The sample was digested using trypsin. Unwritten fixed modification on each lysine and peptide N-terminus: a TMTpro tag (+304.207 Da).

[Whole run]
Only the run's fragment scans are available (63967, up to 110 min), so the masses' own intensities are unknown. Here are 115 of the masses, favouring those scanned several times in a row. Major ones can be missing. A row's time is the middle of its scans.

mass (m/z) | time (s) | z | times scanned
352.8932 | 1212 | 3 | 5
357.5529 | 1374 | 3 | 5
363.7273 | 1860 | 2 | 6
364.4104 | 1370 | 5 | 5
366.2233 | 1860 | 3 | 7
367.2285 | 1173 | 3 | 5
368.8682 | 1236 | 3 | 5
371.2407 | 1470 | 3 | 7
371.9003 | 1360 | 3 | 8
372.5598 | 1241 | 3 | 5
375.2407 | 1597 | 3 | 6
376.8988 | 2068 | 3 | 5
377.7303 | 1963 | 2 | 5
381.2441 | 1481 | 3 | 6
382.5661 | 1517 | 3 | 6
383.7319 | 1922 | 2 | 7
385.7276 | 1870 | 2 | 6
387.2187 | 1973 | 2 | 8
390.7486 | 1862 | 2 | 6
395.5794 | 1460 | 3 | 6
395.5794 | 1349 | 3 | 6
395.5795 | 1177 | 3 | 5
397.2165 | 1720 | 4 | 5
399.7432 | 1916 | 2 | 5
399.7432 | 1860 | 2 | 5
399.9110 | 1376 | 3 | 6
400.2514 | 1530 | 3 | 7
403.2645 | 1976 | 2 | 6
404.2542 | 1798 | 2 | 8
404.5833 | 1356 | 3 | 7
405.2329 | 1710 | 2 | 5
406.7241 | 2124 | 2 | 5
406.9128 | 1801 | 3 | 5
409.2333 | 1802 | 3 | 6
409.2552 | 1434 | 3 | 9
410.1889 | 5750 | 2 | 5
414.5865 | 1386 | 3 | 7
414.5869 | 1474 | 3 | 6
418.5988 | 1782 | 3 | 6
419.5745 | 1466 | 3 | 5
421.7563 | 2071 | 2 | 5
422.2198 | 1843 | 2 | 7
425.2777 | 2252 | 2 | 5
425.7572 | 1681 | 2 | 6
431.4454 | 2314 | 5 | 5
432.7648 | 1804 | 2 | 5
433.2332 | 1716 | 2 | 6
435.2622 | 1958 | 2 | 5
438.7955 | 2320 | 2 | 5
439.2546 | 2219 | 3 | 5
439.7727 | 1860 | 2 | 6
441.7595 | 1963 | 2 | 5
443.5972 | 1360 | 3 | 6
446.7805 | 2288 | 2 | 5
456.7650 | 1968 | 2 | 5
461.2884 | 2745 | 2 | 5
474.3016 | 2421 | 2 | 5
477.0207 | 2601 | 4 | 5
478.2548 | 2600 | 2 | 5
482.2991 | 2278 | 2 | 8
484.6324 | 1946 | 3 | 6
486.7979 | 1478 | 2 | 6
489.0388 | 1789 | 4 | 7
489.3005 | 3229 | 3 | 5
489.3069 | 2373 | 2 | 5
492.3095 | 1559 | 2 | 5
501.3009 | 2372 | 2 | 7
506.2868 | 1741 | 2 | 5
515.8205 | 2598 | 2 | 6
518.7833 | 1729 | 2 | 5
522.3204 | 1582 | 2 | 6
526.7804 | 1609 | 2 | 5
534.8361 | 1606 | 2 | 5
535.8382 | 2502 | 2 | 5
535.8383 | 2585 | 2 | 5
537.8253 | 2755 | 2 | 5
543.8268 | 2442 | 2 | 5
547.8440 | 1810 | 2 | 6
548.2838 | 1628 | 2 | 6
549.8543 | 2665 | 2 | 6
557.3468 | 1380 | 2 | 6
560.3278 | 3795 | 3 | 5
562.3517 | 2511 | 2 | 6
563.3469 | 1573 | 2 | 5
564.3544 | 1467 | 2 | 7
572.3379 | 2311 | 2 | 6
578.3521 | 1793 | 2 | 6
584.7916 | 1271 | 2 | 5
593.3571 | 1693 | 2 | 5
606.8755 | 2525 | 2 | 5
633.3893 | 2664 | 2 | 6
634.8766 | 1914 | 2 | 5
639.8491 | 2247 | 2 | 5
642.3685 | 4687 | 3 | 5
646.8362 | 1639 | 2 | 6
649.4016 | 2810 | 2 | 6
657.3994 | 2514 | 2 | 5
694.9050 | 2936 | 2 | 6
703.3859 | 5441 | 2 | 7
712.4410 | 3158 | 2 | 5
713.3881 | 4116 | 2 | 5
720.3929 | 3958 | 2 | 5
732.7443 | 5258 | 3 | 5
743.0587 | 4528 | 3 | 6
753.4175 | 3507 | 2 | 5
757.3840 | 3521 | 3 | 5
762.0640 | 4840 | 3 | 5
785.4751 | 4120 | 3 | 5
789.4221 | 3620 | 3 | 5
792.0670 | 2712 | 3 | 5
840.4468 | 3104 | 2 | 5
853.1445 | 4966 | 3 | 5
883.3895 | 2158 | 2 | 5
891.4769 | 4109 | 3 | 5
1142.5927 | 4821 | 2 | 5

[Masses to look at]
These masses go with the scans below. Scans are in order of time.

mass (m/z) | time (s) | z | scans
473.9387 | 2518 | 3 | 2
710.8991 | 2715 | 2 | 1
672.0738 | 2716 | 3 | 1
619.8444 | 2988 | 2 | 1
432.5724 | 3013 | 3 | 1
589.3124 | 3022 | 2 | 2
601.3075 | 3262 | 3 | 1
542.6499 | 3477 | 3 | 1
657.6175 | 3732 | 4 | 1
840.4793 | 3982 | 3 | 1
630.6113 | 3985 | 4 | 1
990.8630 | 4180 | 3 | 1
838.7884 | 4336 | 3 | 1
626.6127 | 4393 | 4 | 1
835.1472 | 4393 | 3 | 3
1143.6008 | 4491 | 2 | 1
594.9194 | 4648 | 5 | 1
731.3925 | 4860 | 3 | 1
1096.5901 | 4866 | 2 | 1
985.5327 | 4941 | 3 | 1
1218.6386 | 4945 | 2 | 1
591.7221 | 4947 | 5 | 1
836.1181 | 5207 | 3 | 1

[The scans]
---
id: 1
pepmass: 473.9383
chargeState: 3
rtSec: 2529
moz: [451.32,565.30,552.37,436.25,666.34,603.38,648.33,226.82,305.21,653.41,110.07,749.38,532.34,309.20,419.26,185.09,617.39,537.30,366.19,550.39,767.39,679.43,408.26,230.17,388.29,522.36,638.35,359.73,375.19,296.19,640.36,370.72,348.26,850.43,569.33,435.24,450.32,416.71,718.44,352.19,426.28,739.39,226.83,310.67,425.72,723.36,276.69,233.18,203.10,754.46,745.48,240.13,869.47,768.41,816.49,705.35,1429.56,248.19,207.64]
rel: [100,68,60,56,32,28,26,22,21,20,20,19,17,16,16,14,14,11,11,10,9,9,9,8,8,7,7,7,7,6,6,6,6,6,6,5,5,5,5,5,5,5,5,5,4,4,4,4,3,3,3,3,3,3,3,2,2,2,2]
ID: METTTTK
Chance of being right: 0.99
Fragment assignments: internal TT-H2O = 185.09 | internal TT = 203.10 | y2++ = 276.69 | whole tag = 305.21 | a1 = 408.26 | y5-H2O++ = 419.26 | b1 = 436.25 | y1 = 451.32 | a2 = 537.30 | y2 = 552.37 | b2 = 565.30 | a3 = 638.35 | b3-H2O = 648.33 | y3 = 653.41 | b3 = 666.34 | a4 = 739.39 | b4-H2O = 749.38 | y4 = 754.46 | b4 = 767.39 | b5-H2O = 850.43

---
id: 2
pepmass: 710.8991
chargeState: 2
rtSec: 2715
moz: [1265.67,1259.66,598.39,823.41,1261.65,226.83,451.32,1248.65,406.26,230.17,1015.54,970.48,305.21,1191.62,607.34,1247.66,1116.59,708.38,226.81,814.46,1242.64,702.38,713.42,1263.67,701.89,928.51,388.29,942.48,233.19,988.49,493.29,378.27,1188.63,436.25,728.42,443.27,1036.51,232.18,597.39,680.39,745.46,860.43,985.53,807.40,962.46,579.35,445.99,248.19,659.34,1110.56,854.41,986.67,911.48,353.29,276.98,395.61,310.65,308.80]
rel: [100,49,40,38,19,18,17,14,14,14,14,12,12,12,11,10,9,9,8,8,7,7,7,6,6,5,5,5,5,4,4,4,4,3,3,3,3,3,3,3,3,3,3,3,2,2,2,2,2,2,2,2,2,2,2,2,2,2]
ID: TSNTDFK
Chance of being right: 0.99
Fragment assignments: whole tag = 305.21 | a1 = 378.27 | b1 = 406.26 | y1 = 451.32 | b2 = 493.29 | a3 = 579.35 | y2 = 598.39 | b3 = 607.34 | a4 = 680.39 | prec-H2O++ = 701.89 | prec-NH3++ = 702.38 | b4 = 708.38 | y3 = 713.42 | y4 = 814.46 | b5 = 823.41 | y5-NH3 = 911.48 | y5 = 928.51 | a6 = 942.48 | b6 = 970.48 | y6 = 1015.54

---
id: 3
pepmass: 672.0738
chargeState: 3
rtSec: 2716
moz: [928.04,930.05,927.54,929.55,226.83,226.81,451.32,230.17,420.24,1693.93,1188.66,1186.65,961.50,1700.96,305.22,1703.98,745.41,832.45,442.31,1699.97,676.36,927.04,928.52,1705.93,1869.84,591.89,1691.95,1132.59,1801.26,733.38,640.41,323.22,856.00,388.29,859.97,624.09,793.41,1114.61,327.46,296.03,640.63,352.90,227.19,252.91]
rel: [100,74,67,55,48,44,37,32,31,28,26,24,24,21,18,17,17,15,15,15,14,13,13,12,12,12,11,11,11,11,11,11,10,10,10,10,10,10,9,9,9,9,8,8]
ID: DQQGVEVAKK
Chance of being right: 0.99
Fragment assignments: whole tag = 305.22 | b1 = 420.24 | y2++ = 442.31 | y1 = 451.32 | y5++ = 591.89 | b3 = 676.36 | b4 = 733.38 | b5 = 832.45 | b6 = 961.50

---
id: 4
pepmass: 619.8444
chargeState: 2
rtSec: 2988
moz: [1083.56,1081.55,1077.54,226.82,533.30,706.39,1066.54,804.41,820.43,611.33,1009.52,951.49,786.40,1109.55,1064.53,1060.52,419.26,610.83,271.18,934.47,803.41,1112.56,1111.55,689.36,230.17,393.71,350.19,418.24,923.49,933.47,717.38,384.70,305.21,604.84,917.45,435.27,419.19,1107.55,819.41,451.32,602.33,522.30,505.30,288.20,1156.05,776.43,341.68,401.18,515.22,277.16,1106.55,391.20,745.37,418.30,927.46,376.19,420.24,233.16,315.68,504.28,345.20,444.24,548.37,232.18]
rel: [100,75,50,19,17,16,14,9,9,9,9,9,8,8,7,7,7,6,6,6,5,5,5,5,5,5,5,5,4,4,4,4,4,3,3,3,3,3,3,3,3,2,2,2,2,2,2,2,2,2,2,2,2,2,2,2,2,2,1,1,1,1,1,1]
ID: NNPSSFIR
Chance of being right: 0.99
Fragment assignments: y2-NH3 = 271.18 | y2 = 288.20 | whole tag = 305.21 | y3-NH3 = 418.24 | internal PSSF = 419.19 | b1 = 419.26 | y3 = 435.27 | a2 = 505.30 | y4 = 522.30 | b2 = 533.30 | prec-H2O++ = 610.83 | prec-NH3++ = 611.33 | y6-NH3 = 689.36 | y6 = 706.39 | b4 = 717.38 | a5 = 776.43 | b5-H2O = 786.40 | y7-NH3 = 803.41 | b5 = 804.41 | y7 = 820.43 | a6 = 923.49 | b6-H2O = 933.47 | b6 = 951.49

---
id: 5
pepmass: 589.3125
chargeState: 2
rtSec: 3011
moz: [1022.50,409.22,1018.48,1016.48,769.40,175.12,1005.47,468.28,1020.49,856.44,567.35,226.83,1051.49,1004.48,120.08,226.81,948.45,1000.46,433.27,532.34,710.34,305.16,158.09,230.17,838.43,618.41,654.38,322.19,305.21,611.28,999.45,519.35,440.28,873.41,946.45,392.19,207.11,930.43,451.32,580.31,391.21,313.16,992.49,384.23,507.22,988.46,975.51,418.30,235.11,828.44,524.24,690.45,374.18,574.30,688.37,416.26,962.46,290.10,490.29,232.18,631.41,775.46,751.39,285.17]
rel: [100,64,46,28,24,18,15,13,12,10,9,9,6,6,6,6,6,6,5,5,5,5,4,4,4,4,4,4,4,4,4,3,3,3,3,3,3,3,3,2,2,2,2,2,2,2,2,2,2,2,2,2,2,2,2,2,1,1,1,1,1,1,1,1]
ID: YVSDSFR
Chance of being right: 0.99
Fragment assignments: immonium F = 120.08 | y1-NH3 = 158.09 | y1 = 175.12 | internal SDS = 290.10 | y2-NH3 = 305.16 | whole tag = 305.21 | y2 = 322.19 | y3-H2O = 391.21 | y3-NH3 = 392.19 | y3 = 409.22 | a1 = 440.28 | b1 = 468.28 | y4-NH3 = 507.22 | y4 = 524.24 | b2 = 567.35 | prec-H2O++ = 580.31 | y5 = 611.28 | b3 = 654.38 | y6 = 710.34 | b4-H2O = 751.39 | b4 = 769.40 | a5 = 828.44 | b5-H2O = 838.43 | b5 = 856.44

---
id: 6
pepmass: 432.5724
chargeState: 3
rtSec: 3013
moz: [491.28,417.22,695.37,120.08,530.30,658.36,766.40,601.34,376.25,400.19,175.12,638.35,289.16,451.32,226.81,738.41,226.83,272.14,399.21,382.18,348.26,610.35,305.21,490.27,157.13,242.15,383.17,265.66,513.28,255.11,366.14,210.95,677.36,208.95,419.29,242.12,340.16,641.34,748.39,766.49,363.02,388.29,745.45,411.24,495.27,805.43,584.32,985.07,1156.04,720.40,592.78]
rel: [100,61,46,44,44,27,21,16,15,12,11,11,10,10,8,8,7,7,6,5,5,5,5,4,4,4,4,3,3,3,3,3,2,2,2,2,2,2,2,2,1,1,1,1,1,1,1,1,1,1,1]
ID: ADFGAIQNR
Chance of being right: 0.99
Fragment assignments: immonium F = 120.08 | y1 = 175.12 | internal IQ = 242.15 | y4++ = 265.66 | y2-NH3 = 272.14 | y2 = 289.16 | whole tag = 305.21 | a1 = 348.26 | b1 = 376.25 | y3-H2O = 399.21 | y3-NH3 = 400.19 | y3 = 417.22 | b2 = 491.28 | y4-NH3 = 513.28 | y4 = 530.30 | y5-NH3 = 584.32 | y5 = 601.34 | a3 = 610.35 | b3 = 638.35 | y6-NH3 = 641.34 | y6 = 658.36 | b4-H2O = 677.36 | b4 = 695.37 | a5 = 738.41 | b5-H2O = 748.39 | b5 = 766.40 | y7 = 805.43

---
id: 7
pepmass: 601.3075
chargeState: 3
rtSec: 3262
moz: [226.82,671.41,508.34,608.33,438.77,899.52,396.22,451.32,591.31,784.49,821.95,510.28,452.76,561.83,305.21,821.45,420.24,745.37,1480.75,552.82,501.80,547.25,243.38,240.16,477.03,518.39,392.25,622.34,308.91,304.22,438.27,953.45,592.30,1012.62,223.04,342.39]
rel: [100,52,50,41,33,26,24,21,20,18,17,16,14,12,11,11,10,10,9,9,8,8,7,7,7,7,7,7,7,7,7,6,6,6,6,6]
ID: not identified

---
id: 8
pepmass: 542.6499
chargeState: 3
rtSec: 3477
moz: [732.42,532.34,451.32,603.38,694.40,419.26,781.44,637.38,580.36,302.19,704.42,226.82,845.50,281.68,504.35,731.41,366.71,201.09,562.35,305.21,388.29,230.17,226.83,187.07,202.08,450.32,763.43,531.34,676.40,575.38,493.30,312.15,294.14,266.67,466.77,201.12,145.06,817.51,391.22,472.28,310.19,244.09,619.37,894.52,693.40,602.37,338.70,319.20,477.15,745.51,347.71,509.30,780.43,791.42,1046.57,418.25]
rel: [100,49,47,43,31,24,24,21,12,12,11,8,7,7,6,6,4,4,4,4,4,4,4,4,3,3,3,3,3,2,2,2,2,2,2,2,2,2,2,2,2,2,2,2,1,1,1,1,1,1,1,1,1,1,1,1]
ID: NIAELSGGEK
Chance of being right: 0.99
Fragment assignments: internal SG = 145.06 | internal GE = 187.07 | internal AE = 201.09 | internal LS = 201.12 | internal SGG = 202.08 | internal GGE = 244.09 | y2-H2O++ = 281.68 | whole tag = 305.21 | y3-H2O++ = 310.19 | y3++ = 319.20 | y4-H2O++ = 338.70 | y4++ = 347.71 | y5++ = 391.22 | b1 = 419.26 | y1 = 451.32 | a2 = 504.35 | b2 = 532.34 | y2-H2O = 562.35 | a3 = 575.38 | y2 = 580.36 | b3 = 603.38 | y3-H2O = 619.37 | y3 = 637.38 | y4-H2O = 676.40 | y4 = 694.40 | a4 = 704.42 | b4 = 732.42 | y5-H2O = 763.43 | y5 = 781.44 | a5 = 817.51 | b5 = 845.50 | y6 = 894.52 | b8 = 1046.57

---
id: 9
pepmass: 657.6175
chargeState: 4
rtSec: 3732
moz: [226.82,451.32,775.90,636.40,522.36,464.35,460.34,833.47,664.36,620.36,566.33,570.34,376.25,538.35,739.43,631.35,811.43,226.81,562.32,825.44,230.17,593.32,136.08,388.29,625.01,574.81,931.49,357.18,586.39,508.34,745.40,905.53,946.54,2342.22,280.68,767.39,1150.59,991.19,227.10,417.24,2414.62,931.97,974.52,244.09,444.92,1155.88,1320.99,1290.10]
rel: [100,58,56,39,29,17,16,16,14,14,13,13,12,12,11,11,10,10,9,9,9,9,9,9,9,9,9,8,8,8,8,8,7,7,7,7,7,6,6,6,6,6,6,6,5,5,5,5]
ID: no peptide assigned

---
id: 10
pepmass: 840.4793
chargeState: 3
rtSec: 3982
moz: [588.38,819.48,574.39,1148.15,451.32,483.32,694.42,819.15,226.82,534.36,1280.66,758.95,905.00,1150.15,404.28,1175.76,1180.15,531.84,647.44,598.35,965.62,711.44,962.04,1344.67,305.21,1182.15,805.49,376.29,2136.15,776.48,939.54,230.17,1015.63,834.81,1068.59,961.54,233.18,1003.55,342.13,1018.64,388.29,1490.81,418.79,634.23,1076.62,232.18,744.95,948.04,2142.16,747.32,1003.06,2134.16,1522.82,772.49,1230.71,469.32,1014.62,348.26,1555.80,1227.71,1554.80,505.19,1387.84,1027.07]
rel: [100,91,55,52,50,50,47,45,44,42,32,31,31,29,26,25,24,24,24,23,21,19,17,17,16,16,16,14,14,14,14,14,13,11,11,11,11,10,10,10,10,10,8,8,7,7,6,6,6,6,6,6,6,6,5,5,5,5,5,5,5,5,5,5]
ID: VKEPLPDEYELM(+15.99)K
Chance of being right: 0.99
Fragment assignments: whole tag = 305.21 | internal PDE = 342.13 | a1 = 376.29 | b1 = 404.28 | b2++ = 418.79 | y1 = 451.32 | b3++ = 483.32 | internal PDEY = 505.19 | b4++ = 531.84 | y2-CH4SO = 534.36 | b5++ = 588.38 | y2 = 598.35 | internal PDEYE = 634.23 | y3-CH4SO = 647.44 | b7++ = 694.42 | y3 = 711.44 | internal PDEYEL = 747.32 | b8++ = 758.95 | internal KEPL = 772.49 | y4-CH4SO = 776.48 | prec-CH4SO+++ = 819.15 | prec-CH4SO+++ isotope = 819.48 | prec-NH3+++ = 834.81 | b10++ = 905.00 | y5-CH4SO = 939.54 | b11++ = 961.54 | b11++ isotope = 962.04 | b3 = 965.62 | y5 = 1003.55 | y6-CH4SO = 1068.59 | b5 = 1175.76 | y8-CH4SO = 1280.66 | y8 = 1344.67 | b7 = 1387.84 | y10-CH4SO = 1490.81 | y10 = 1554.80 | y10 isotope = 1555.80

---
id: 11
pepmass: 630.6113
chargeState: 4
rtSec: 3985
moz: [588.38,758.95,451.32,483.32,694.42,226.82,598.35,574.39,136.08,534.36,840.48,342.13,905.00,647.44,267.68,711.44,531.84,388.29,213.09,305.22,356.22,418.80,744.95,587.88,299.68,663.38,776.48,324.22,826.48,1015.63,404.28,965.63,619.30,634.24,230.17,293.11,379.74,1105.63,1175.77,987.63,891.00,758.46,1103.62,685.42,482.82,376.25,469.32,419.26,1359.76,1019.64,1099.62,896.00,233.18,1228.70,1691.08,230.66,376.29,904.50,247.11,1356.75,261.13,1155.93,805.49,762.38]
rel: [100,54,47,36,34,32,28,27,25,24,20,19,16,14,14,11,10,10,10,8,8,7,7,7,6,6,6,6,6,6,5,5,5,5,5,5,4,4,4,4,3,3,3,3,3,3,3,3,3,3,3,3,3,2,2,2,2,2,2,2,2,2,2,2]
Same neutral mass as scan 10, in a different charge state and at about the same time. Recurring here: that scan's b5, b5++, b7++, b8++, b10++, y1, y2 and y3.
ID: VKEPLPDEYELM(+15.99)K
Chance of being right: 0.99
Fragment assignments: immonium Y = 136.08 | internal PD = 213.09 | internal LM(+15.99) = 261.13 | y2-CH4SO++ = 267.68 | internal EY = 293.11 | y2++ = 299.68 | whole tag = 305.22 | y3-CH4SO++ = 324.22 | internal PDE = 342.13 | y3++ = 356.22 | a1 = 376.29 | b1 = 404.28 | b2++ = 418.80 | y1 = 451.32 | b3++ = 483.32 | b4++ = 531.84 | y2-CH4SO = 534.36 | b5++ = 588.38 | y2 = 598.35 | internal PDEYE = 634.24 | y3-CH4SO = 647.44 | b7-H2O++ = 685.42 | b7++ = 694.42 | y3 = 711.44 | b8++ = 758.95 | y4-CH4SO = 776.48 | y4 = 840.48 | b10-H2O++ = 896.00 | b10++ = 905.00 | b3 = 965.63 | b5 = 1175.77

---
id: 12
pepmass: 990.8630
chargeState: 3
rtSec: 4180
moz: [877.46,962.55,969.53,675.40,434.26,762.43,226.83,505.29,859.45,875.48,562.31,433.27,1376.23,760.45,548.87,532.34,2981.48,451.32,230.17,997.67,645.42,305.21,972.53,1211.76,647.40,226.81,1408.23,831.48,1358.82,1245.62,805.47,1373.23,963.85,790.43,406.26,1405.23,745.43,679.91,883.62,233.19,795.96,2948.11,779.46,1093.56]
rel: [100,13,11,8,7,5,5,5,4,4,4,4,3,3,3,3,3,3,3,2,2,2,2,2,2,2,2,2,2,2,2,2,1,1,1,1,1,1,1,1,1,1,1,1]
ID: QVIDDM(+15.99)ATDATMFDVNKK
Chance of being right: 0.99
Fragment assignments: whole tag = 305.21 | b1 = 433.27 | y1 = 451.32 | b2 = 532.34 | y4++ = 548.87 | b3 = 645.42 | y6++ = 679.91 | y7++ = 745.43 | b4 = 760.45 | y8++ = 795.96 | y9++ = 831.48 | b5 = 875.48 | y2 = 883.62 | prec-CH4SO+++ = 969.53 | y3 = 997.67 | b7 = 1093.56 | y5 = 1211.76 | b9-CH4SO = 1245.62 | y6 = 1358.82

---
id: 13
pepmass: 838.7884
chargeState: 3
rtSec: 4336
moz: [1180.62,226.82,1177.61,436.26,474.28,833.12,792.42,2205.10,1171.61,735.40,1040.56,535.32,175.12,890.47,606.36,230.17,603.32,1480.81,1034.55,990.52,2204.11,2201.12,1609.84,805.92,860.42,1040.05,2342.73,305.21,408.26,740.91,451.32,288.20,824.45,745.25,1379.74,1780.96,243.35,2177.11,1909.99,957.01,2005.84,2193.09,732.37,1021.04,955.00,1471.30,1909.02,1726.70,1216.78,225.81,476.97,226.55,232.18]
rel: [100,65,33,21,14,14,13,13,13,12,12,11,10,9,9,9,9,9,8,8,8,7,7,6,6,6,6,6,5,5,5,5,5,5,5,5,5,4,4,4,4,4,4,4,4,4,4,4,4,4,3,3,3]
ID: MVAEGIETSKQEEWLR
Chance of being right: 0.99
Fragment assignments: y1 = 175.12 | y2 = 288.20 | whole tag = 305.21 | a1 = 408.26 | b1 = 436.26 | y3 = 474.28 | b2 = 535.32 | y4 = 603.32 | b3 = 606.36 | y5 = 732.37 | b4 = 735.40 | y9++ = 740.91 | b5 = 792.42 | prec-NH3+++ = 833.12 | y6 = 860.42 | y12++ = 890.47 | y13++ = 955.00 | y14++ = 990.52 | b13++ = 1021.04 | b7 = 1034.55 | y15++ = 1040.05 | y15++ isotope = 1040.56 | y9 = 1480.81 | y10 = 1609.84

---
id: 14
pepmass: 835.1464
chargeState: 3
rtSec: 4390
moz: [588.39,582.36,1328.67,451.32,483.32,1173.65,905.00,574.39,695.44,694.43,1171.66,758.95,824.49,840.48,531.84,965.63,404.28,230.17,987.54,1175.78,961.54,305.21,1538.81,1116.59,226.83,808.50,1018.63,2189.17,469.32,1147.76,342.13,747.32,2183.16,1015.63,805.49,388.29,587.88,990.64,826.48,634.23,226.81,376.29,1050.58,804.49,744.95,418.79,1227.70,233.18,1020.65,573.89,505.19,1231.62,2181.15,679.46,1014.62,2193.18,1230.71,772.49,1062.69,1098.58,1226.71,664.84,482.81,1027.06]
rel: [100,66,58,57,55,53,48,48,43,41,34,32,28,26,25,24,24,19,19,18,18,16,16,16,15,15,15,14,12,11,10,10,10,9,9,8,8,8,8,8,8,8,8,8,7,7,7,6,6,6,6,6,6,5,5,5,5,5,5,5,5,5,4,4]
Compared with scan 10, this peptide measures about 16.00 Da lighter. The peaks in common include scan 10's b3++, b4++, b5++, b7++, b8++, b10++, b11++ and y1. Moved by the same mass: scan 10's y2 to 582.36, y3 to 695.44, y8 to 1328.67, y10 to 1538.81.
ID: VKEPLPDEYELMK
Chance of being right: 0.99
Fragment assignments: whole tag = 305.21 | internal PDE = 342.13 | a1 = 376.29 | b1 = 404.28 | b2++ = 418.79 | y1 = 451.32 | b3++ = 483.32 | internal PDEY = 505.19 | b4++ = 531.84 | y2 = 582.36 | b5++ = 588.39 | internal PDEYE = 634.23 | y8++ = 664.84 | b7++ = 694.43 | y3 = 695.44 | internal PDEYEL = 747.32 | b8++ = 758.95 | internal KEPL = 772.49 | y4 = 824.49 | b9++ = 840.48 | b10++ = 905.00 | b11++ = 961.54 | b3 = 965.63 | b12++ = 1027.06 | y12++ = 1050.58 | b4 = 1062.69 | y6-H2O = 1098.58 | y6 = 1116.59 | y7 = 1231.62 | y8 = 1328.67 | y10 = 1538.81

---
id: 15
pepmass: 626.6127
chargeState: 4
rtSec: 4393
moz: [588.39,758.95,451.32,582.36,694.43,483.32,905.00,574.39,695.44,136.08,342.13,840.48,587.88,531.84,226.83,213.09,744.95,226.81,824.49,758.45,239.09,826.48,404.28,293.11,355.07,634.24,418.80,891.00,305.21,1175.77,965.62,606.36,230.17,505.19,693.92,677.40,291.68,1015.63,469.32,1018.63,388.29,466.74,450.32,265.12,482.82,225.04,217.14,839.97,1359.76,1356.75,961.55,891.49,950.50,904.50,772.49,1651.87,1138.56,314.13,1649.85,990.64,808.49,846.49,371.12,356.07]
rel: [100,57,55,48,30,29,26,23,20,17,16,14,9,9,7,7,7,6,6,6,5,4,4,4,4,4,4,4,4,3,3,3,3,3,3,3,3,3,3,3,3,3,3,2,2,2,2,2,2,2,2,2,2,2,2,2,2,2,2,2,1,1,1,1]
The same neutral mass as scan 14, at another charge and at about the same time. Shared peaks include that scan's b8++, b9++, b10++, b11++, y1, y2, y3 and y4.
ID: VKEPLPDEYELMK
Chance of being right: 0.99
Fragment assignments: immonium Y = 136.08 | internal PD = 213.09 | internal EY-CO = 265.12 | y2++ = 291.68 | internal EY = 293.11 | whole tag = 305.21 | internal PDE = 342.13 | b1 = 404.28 | b2++ = 418.80 | y1 = 451.32 | b3++ = 483.32 | internal PDEY = 505.19 | b4++ = 531.84 | y2 = 582.36 | b5++ = 588.39 | internal PDEYE = 634.24 | b7++ = 694.43 | y3 = 695.44 | b8++ = 758.95 | internal KEPL = 772.49 | y4 = 824.49 | b9++ = 840.48 | b10++ = 905.00 | b11++ = 961.55 | b3 = 965.62 | b5 = 1175.77 | y11-H2O = 1649.85

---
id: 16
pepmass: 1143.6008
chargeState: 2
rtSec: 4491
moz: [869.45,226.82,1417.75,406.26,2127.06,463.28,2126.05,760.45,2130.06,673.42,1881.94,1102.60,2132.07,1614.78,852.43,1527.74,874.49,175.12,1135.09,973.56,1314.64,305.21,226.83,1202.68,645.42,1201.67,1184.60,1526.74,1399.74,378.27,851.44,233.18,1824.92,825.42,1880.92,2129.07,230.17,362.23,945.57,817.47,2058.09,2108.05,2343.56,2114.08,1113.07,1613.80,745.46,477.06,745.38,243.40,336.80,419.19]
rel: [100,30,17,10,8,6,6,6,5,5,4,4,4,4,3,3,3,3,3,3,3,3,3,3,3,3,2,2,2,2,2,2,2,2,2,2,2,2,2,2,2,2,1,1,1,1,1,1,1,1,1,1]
ID: TGPLSGGVEVTDPGTYYLR
Chance of being right: 0.99
Fragment assignments: y1 = 175.12 | whole tag = 305.21 | a1 = 378.27 | b1 = 406.26 | internal PGTY = 419.19 | b2 = 463.28 | a4 = 645.42 | b4 = 673.42 | b5 = 760.45 | b6 = 817.47 | y7-H2O = 851.44 | y7-NH3 = 852.43 | y7 = 869.45 | b7 = 874.49 | a8 = 945.57 | b8 = 973.56 | b9 = 1102.60 | prec-NH3++ = 1135.09 | y10 = 1184.60 | b10 = 1201.67 | b10 isotope = 1202.68 | b12-H2O = 1399.74 | b12 = 1417.75 | y14 = 1526.74 | y14 isotope = 1527.74 | y18 = 1880.92

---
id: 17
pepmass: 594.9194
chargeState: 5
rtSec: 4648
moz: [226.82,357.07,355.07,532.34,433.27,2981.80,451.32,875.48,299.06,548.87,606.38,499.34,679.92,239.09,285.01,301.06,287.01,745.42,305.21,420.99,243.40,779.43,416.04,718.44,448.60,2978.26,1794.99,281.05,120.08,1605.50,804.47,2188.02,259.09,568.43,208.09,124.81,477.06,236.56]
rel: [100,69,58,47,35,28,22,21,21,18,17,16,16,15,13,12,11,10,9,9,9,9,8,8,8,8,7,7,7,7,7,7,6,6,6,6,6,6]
Same neutral mass as scan 12, at another charge, but 8 min later. Shared peaks include scan 12's b1, b2, b5, y1, y4++ and y6++.
ID: QVIDDM(+15.99)ATDATMFDVNKK
Chance of being right: 0.60
Alternative assignments: QVIDDMATDATM(+15.99)FDVNKK (prob. 0.30)
Fragment assignments (first sequence): immonium F = 120.08 | whole tag = 305.21 | b1 = 433.27 | y1 = 451.32 | y3++ = 499.34 | b2 = 532.34 | y4++ = 548.87 | y5++ = 606.38 | y6++ = 679.92 | b5 = 875.48

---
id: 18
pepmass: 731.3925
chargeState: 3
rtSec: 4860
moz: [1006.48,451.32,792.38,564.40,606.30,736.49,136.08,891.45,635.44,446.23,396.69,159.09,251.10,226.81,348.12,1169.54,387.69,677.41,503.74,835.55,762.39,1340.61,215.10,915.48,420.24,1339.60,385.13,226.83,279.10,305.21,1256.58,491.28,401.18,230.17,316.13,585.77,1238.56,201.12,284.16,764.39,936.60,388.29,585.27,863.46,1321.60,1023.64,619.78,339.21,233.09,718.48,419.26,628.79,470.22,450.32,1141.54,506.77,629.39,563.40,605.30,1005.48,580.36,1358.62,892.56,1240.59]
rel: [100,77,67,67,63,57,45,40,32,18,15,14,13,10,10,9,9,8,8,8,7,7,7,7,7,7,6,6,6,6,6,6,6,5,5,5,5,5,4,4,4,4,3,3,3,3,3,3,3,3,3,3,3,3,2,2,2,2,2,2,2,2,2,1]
ID: DADWVDYSTVTALK
Chance of being right: 0.99
Fragment assignments: immonium Y = 136.08 | immonium W = 159.09 | internal TV = 201.12 | internal VD = 215.10 | internal YS-H2O = 233.09 | internal YS = 251.10 | internal DY = 279.10 | whole tag = 305.21 | internal DWV = 401.18 | b1 = 420.24 | y1 = 451.32 | b2 = 491.28 | y2 = 564.40 | b3 = 606.30 | y3 = 635.44 | y4-H2O = 718.48 | y4 = 736.49 | a4 = 764.39 | b4 = 792.38 | y5 = 835.55 | a5 = 863.46 | b5 = 891.45 | y6 = 936.60 | b6 = 1006.48 | y7 = 1023.64 | a7 = 1141.54 | b7 = 1169.54 | b8-H2O = 1238.56 | b8 = 1256.58 | b9-H2O = 1339.60 | b9-H2O isotope = 1340.61

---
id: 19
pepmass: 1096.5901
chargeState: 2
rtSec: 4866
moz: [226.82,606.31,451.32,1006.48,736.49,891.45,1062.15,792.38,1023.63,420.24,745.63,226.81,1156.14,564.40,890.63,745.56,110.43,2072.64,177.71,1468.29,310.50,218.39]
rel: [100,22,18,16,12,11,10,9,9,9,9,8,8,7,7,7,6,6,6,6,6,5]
The same neutral mass as scan 18, at another charge and at about the same time. Shared peaks include that scan's b3, b4, b5, b6, y1, y2, y4 and y7.
ID: DADWVDYSTVTALK
Chance of being right: 0.99
Fragment assignments: b1 = 420.24 | y1 = 451.32 | y2 = 564.40 | b3 = 606.31 | y4 = 736.49 | b4 = 792.38 | b5 = 891.45 | b6 = 1006.48 | y7 = 1023.63

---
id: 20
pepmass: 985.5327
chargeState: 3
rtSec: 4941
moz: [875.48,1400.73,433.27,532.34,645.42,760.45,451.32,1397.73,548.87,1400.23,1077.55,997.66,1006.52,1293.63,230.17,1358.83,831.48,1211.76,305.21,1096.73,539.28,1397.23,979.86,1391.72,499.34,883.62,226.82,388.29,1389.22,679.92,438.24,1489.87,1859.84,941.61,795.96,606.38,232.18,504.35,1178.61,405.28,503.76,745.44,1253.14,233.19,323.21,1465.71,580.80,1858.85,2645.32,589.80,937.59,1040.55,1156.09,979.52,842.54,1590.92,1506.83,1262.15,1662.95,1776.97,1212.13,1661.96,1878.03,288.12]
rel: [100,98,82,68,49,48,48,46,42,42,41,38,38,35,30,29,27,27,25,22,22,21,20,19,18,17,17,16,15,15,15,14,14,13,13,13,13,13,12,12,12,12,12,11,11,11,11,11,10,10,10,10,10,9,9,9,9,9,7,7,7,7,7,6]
Compared with scan 12, the neutral mass is about 15.99 Da lighter. Recurring here: that scan's y3, y4++, y5, y6, y6++, y7++, y8++ and y9++. Shifted by that mass: that scan's b7 to 1077.55.
ID: QVIDDMATDATMFDVNKK
Chance of being right: 0.99
Fragment assignments: internal ATD = 288.12 | whole tag = 305.21 | a1 = 405.28 | b1 = 433.27 | y1 = 451.32 | y3++ = 499.34 | a2 = 504.35 | b2 = 532.34 | y4++ = 548.87 | y5++ = 606.38 | b3 = 645.42 | y6++ = 679.92 | y7++ = 745.44 | b4 = 760.45 | y8++ = 795.96 | y9++ = 831.48 | b5 = 875.48 | y2 = 883.62 | prec-H2O+++ = 979.52 | prec-NH3+++ = 979.86 | y3 = 997.66 | b6 = 1006.52 | y13++ = 1040.55 | b7 = 1077.55 | y4 = 1096.73 | b8 = 1178.61 | y5 = 1211.76 | y16++ = 1212.13 | y17-NH3++ = 1253.14 | b9 = 1293.63 | y6 = 1358.83 | b11 = 1465.71 | y7 = 1489.87 | y8 = 1590.92 | y9 = 1661.96 | y9 isotope = 1662.95 | y10 = 1776.97 | b14 = 1858.85 | b14 isotope = 1859.84 | y11 = 1878.03

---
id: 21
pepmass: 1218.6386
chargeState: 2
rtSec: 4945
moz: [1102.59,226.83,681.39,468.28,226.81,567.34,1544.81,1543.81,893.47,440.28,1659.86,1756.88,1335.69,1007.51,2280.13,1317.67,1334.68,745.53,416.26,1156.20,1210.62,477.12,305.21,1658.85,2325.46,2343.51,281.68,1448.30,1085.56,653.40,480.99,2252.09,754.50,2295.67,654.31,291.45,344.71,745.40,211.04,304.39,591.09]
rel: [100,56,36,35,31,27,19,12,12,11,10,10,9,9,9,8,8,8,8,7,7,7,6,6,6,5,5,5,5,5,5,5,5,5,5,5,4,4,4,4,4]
ID: YVNPN(+0.98)NIVDPYSPLELAGR
Chance of being right: 0.90
Fragment assignments: whole tag = 305.21 | y4 = 416.26 | a1 = 440.28 | b1 = 468.28 | b2 = 567.34 | a3 = 653.40 | internal PN(+0.98)NIVD = 654.31 | b3 = 681.39 | b5 = 893.47 | b6 = 1007.51 | y10-NH3 = 1085.56 | y10 = 1102.59 | b9-NH3 = 1317.67 | b9 = 1334.68 | b9 isotope = 1335.69 | y14 = 1543.81 | y14 isotope = 1544.81 | y15 = 1658.85 | y15 isotope = 1659.86

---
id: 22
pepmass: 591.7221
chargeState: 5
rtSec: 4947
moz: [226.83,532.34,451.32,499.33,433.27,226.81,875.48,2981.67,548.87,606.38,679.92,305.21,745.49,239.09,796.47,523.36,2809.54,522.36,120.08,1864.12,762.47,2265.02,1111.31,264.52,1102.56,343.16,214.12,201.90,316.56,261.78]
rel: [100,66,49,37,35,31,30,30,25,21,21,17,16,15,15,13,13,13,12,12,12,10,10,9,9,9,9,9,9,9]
Same neutral mass as scan 20, in a different charge state and at about the same time. The peaks in common include that scan's b1, b2, b5, y1, y3++, y4++, y5++ and y6++.
ID: QVIDDMATDATMFDVNKK
Chance of being right: 0.90
Fragment assignments: immonium F = 120.08 | internal VN = 214.12 | whole tag = 305.21 | b1 = 433.27 | y1 = 451.32 | y3++ = 499.33 | b2 = 532.34 | y4++ = 548.87 | y5++ = 606.38 | y6++ = 679.92 | b5 = 875.48

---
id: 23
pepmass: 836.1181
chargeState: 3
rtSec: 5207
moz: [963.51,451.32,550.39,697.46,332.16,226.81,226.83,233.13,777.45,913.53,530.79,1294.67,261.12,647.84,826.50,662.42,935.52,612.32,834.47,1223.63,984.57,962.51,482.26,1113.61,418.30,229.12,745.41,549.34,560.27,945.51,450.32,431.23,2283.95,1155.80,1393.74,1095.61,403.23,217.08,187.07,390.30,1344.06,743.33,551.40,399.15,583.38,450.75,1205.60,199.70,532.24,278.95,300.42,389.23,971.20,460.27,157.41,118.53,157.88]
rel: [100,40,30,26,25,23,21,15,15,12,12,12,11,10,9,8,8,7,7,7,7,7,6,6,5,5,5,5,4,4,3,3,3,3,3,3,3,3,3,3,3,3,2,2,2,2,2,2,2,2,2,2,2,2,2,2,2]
ID: IMLDGEPYAVEASEFVK
Chance of being right: 0.99
Fragment assignments: internal GE = 187.07 | internal SE = 217.08 | internal LD = 229.12 | internal PY-CO = 233.13 | internal PY = 261.12 | internal PYA = 332.16 | a1 = 390.30 | internal DGEP = 399.15 | b1 = 418.30 | internal PYAV = 431.23 | y1 = 451.32 | b2 = 549.34 | y2 = 550.39 | internal PYAVE = 560.27 | b3 = 662.42 | y3 = 697.46 | b4 = 777.45 | y4 = 826.50 | b5 = 834.47 | y5 = 913.53 | a6 = 935.52 | b6-H2O = 945.51 | b6 = 963.51 | y6 = 984.57 | y7-H2O = 1095.61 | y7 = 1113.61 | b8 = 1223.63 | b9 = 1294.67 | b10 = 1393.74

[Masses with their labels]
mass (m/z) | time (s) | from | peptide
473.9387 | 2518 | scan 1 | METTTTK
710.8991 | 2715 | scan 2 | TSNTDFK
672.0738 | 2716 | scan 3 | DQQGVEVAKK
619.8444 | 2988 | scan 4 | NNPSSFIR
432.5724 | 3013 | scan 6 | ADFGAIQNR
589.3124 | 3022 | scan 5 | YVSDSFR
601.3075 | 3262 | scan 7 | unknown
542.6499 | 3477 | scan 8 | NIAELSGGEK
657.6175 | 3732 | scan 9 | unknown
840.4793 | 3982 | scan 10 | VKEPLPDEYELM(+15.99)K
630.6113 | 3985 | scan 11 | VKEPLPDEYELM(+15.99)K
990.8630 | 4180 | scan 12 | QVIDDM(+15.99)ATDATMFDVNKK
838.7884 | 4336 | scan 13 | MVAEGIETSKQEEWLR
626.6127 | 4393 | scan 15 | VKEPLPDEYELMK
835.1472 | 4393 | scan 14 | VKEPLPDEYELMK
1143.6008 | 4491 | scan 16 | TGPLSGGVEVTDPGTYYLR
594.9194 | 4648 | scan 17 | QVIDDM(+15.99)ATDATMFDVNKK (site uncertain)
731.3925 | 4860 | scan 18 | DADWVDYSTVTALK
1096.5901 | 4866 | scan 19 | DADWVDYSTVTALK
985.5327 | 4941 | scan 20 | QVIDDMATDATMFDVNKK
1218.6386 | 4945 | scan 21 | YVNPN(+0.98)NIVDPYSPLELAGR
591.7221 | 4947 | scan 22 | QVIDDMATDATMFDVNKK
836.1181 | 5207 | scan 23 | IMLDGEPYAVEASEFVK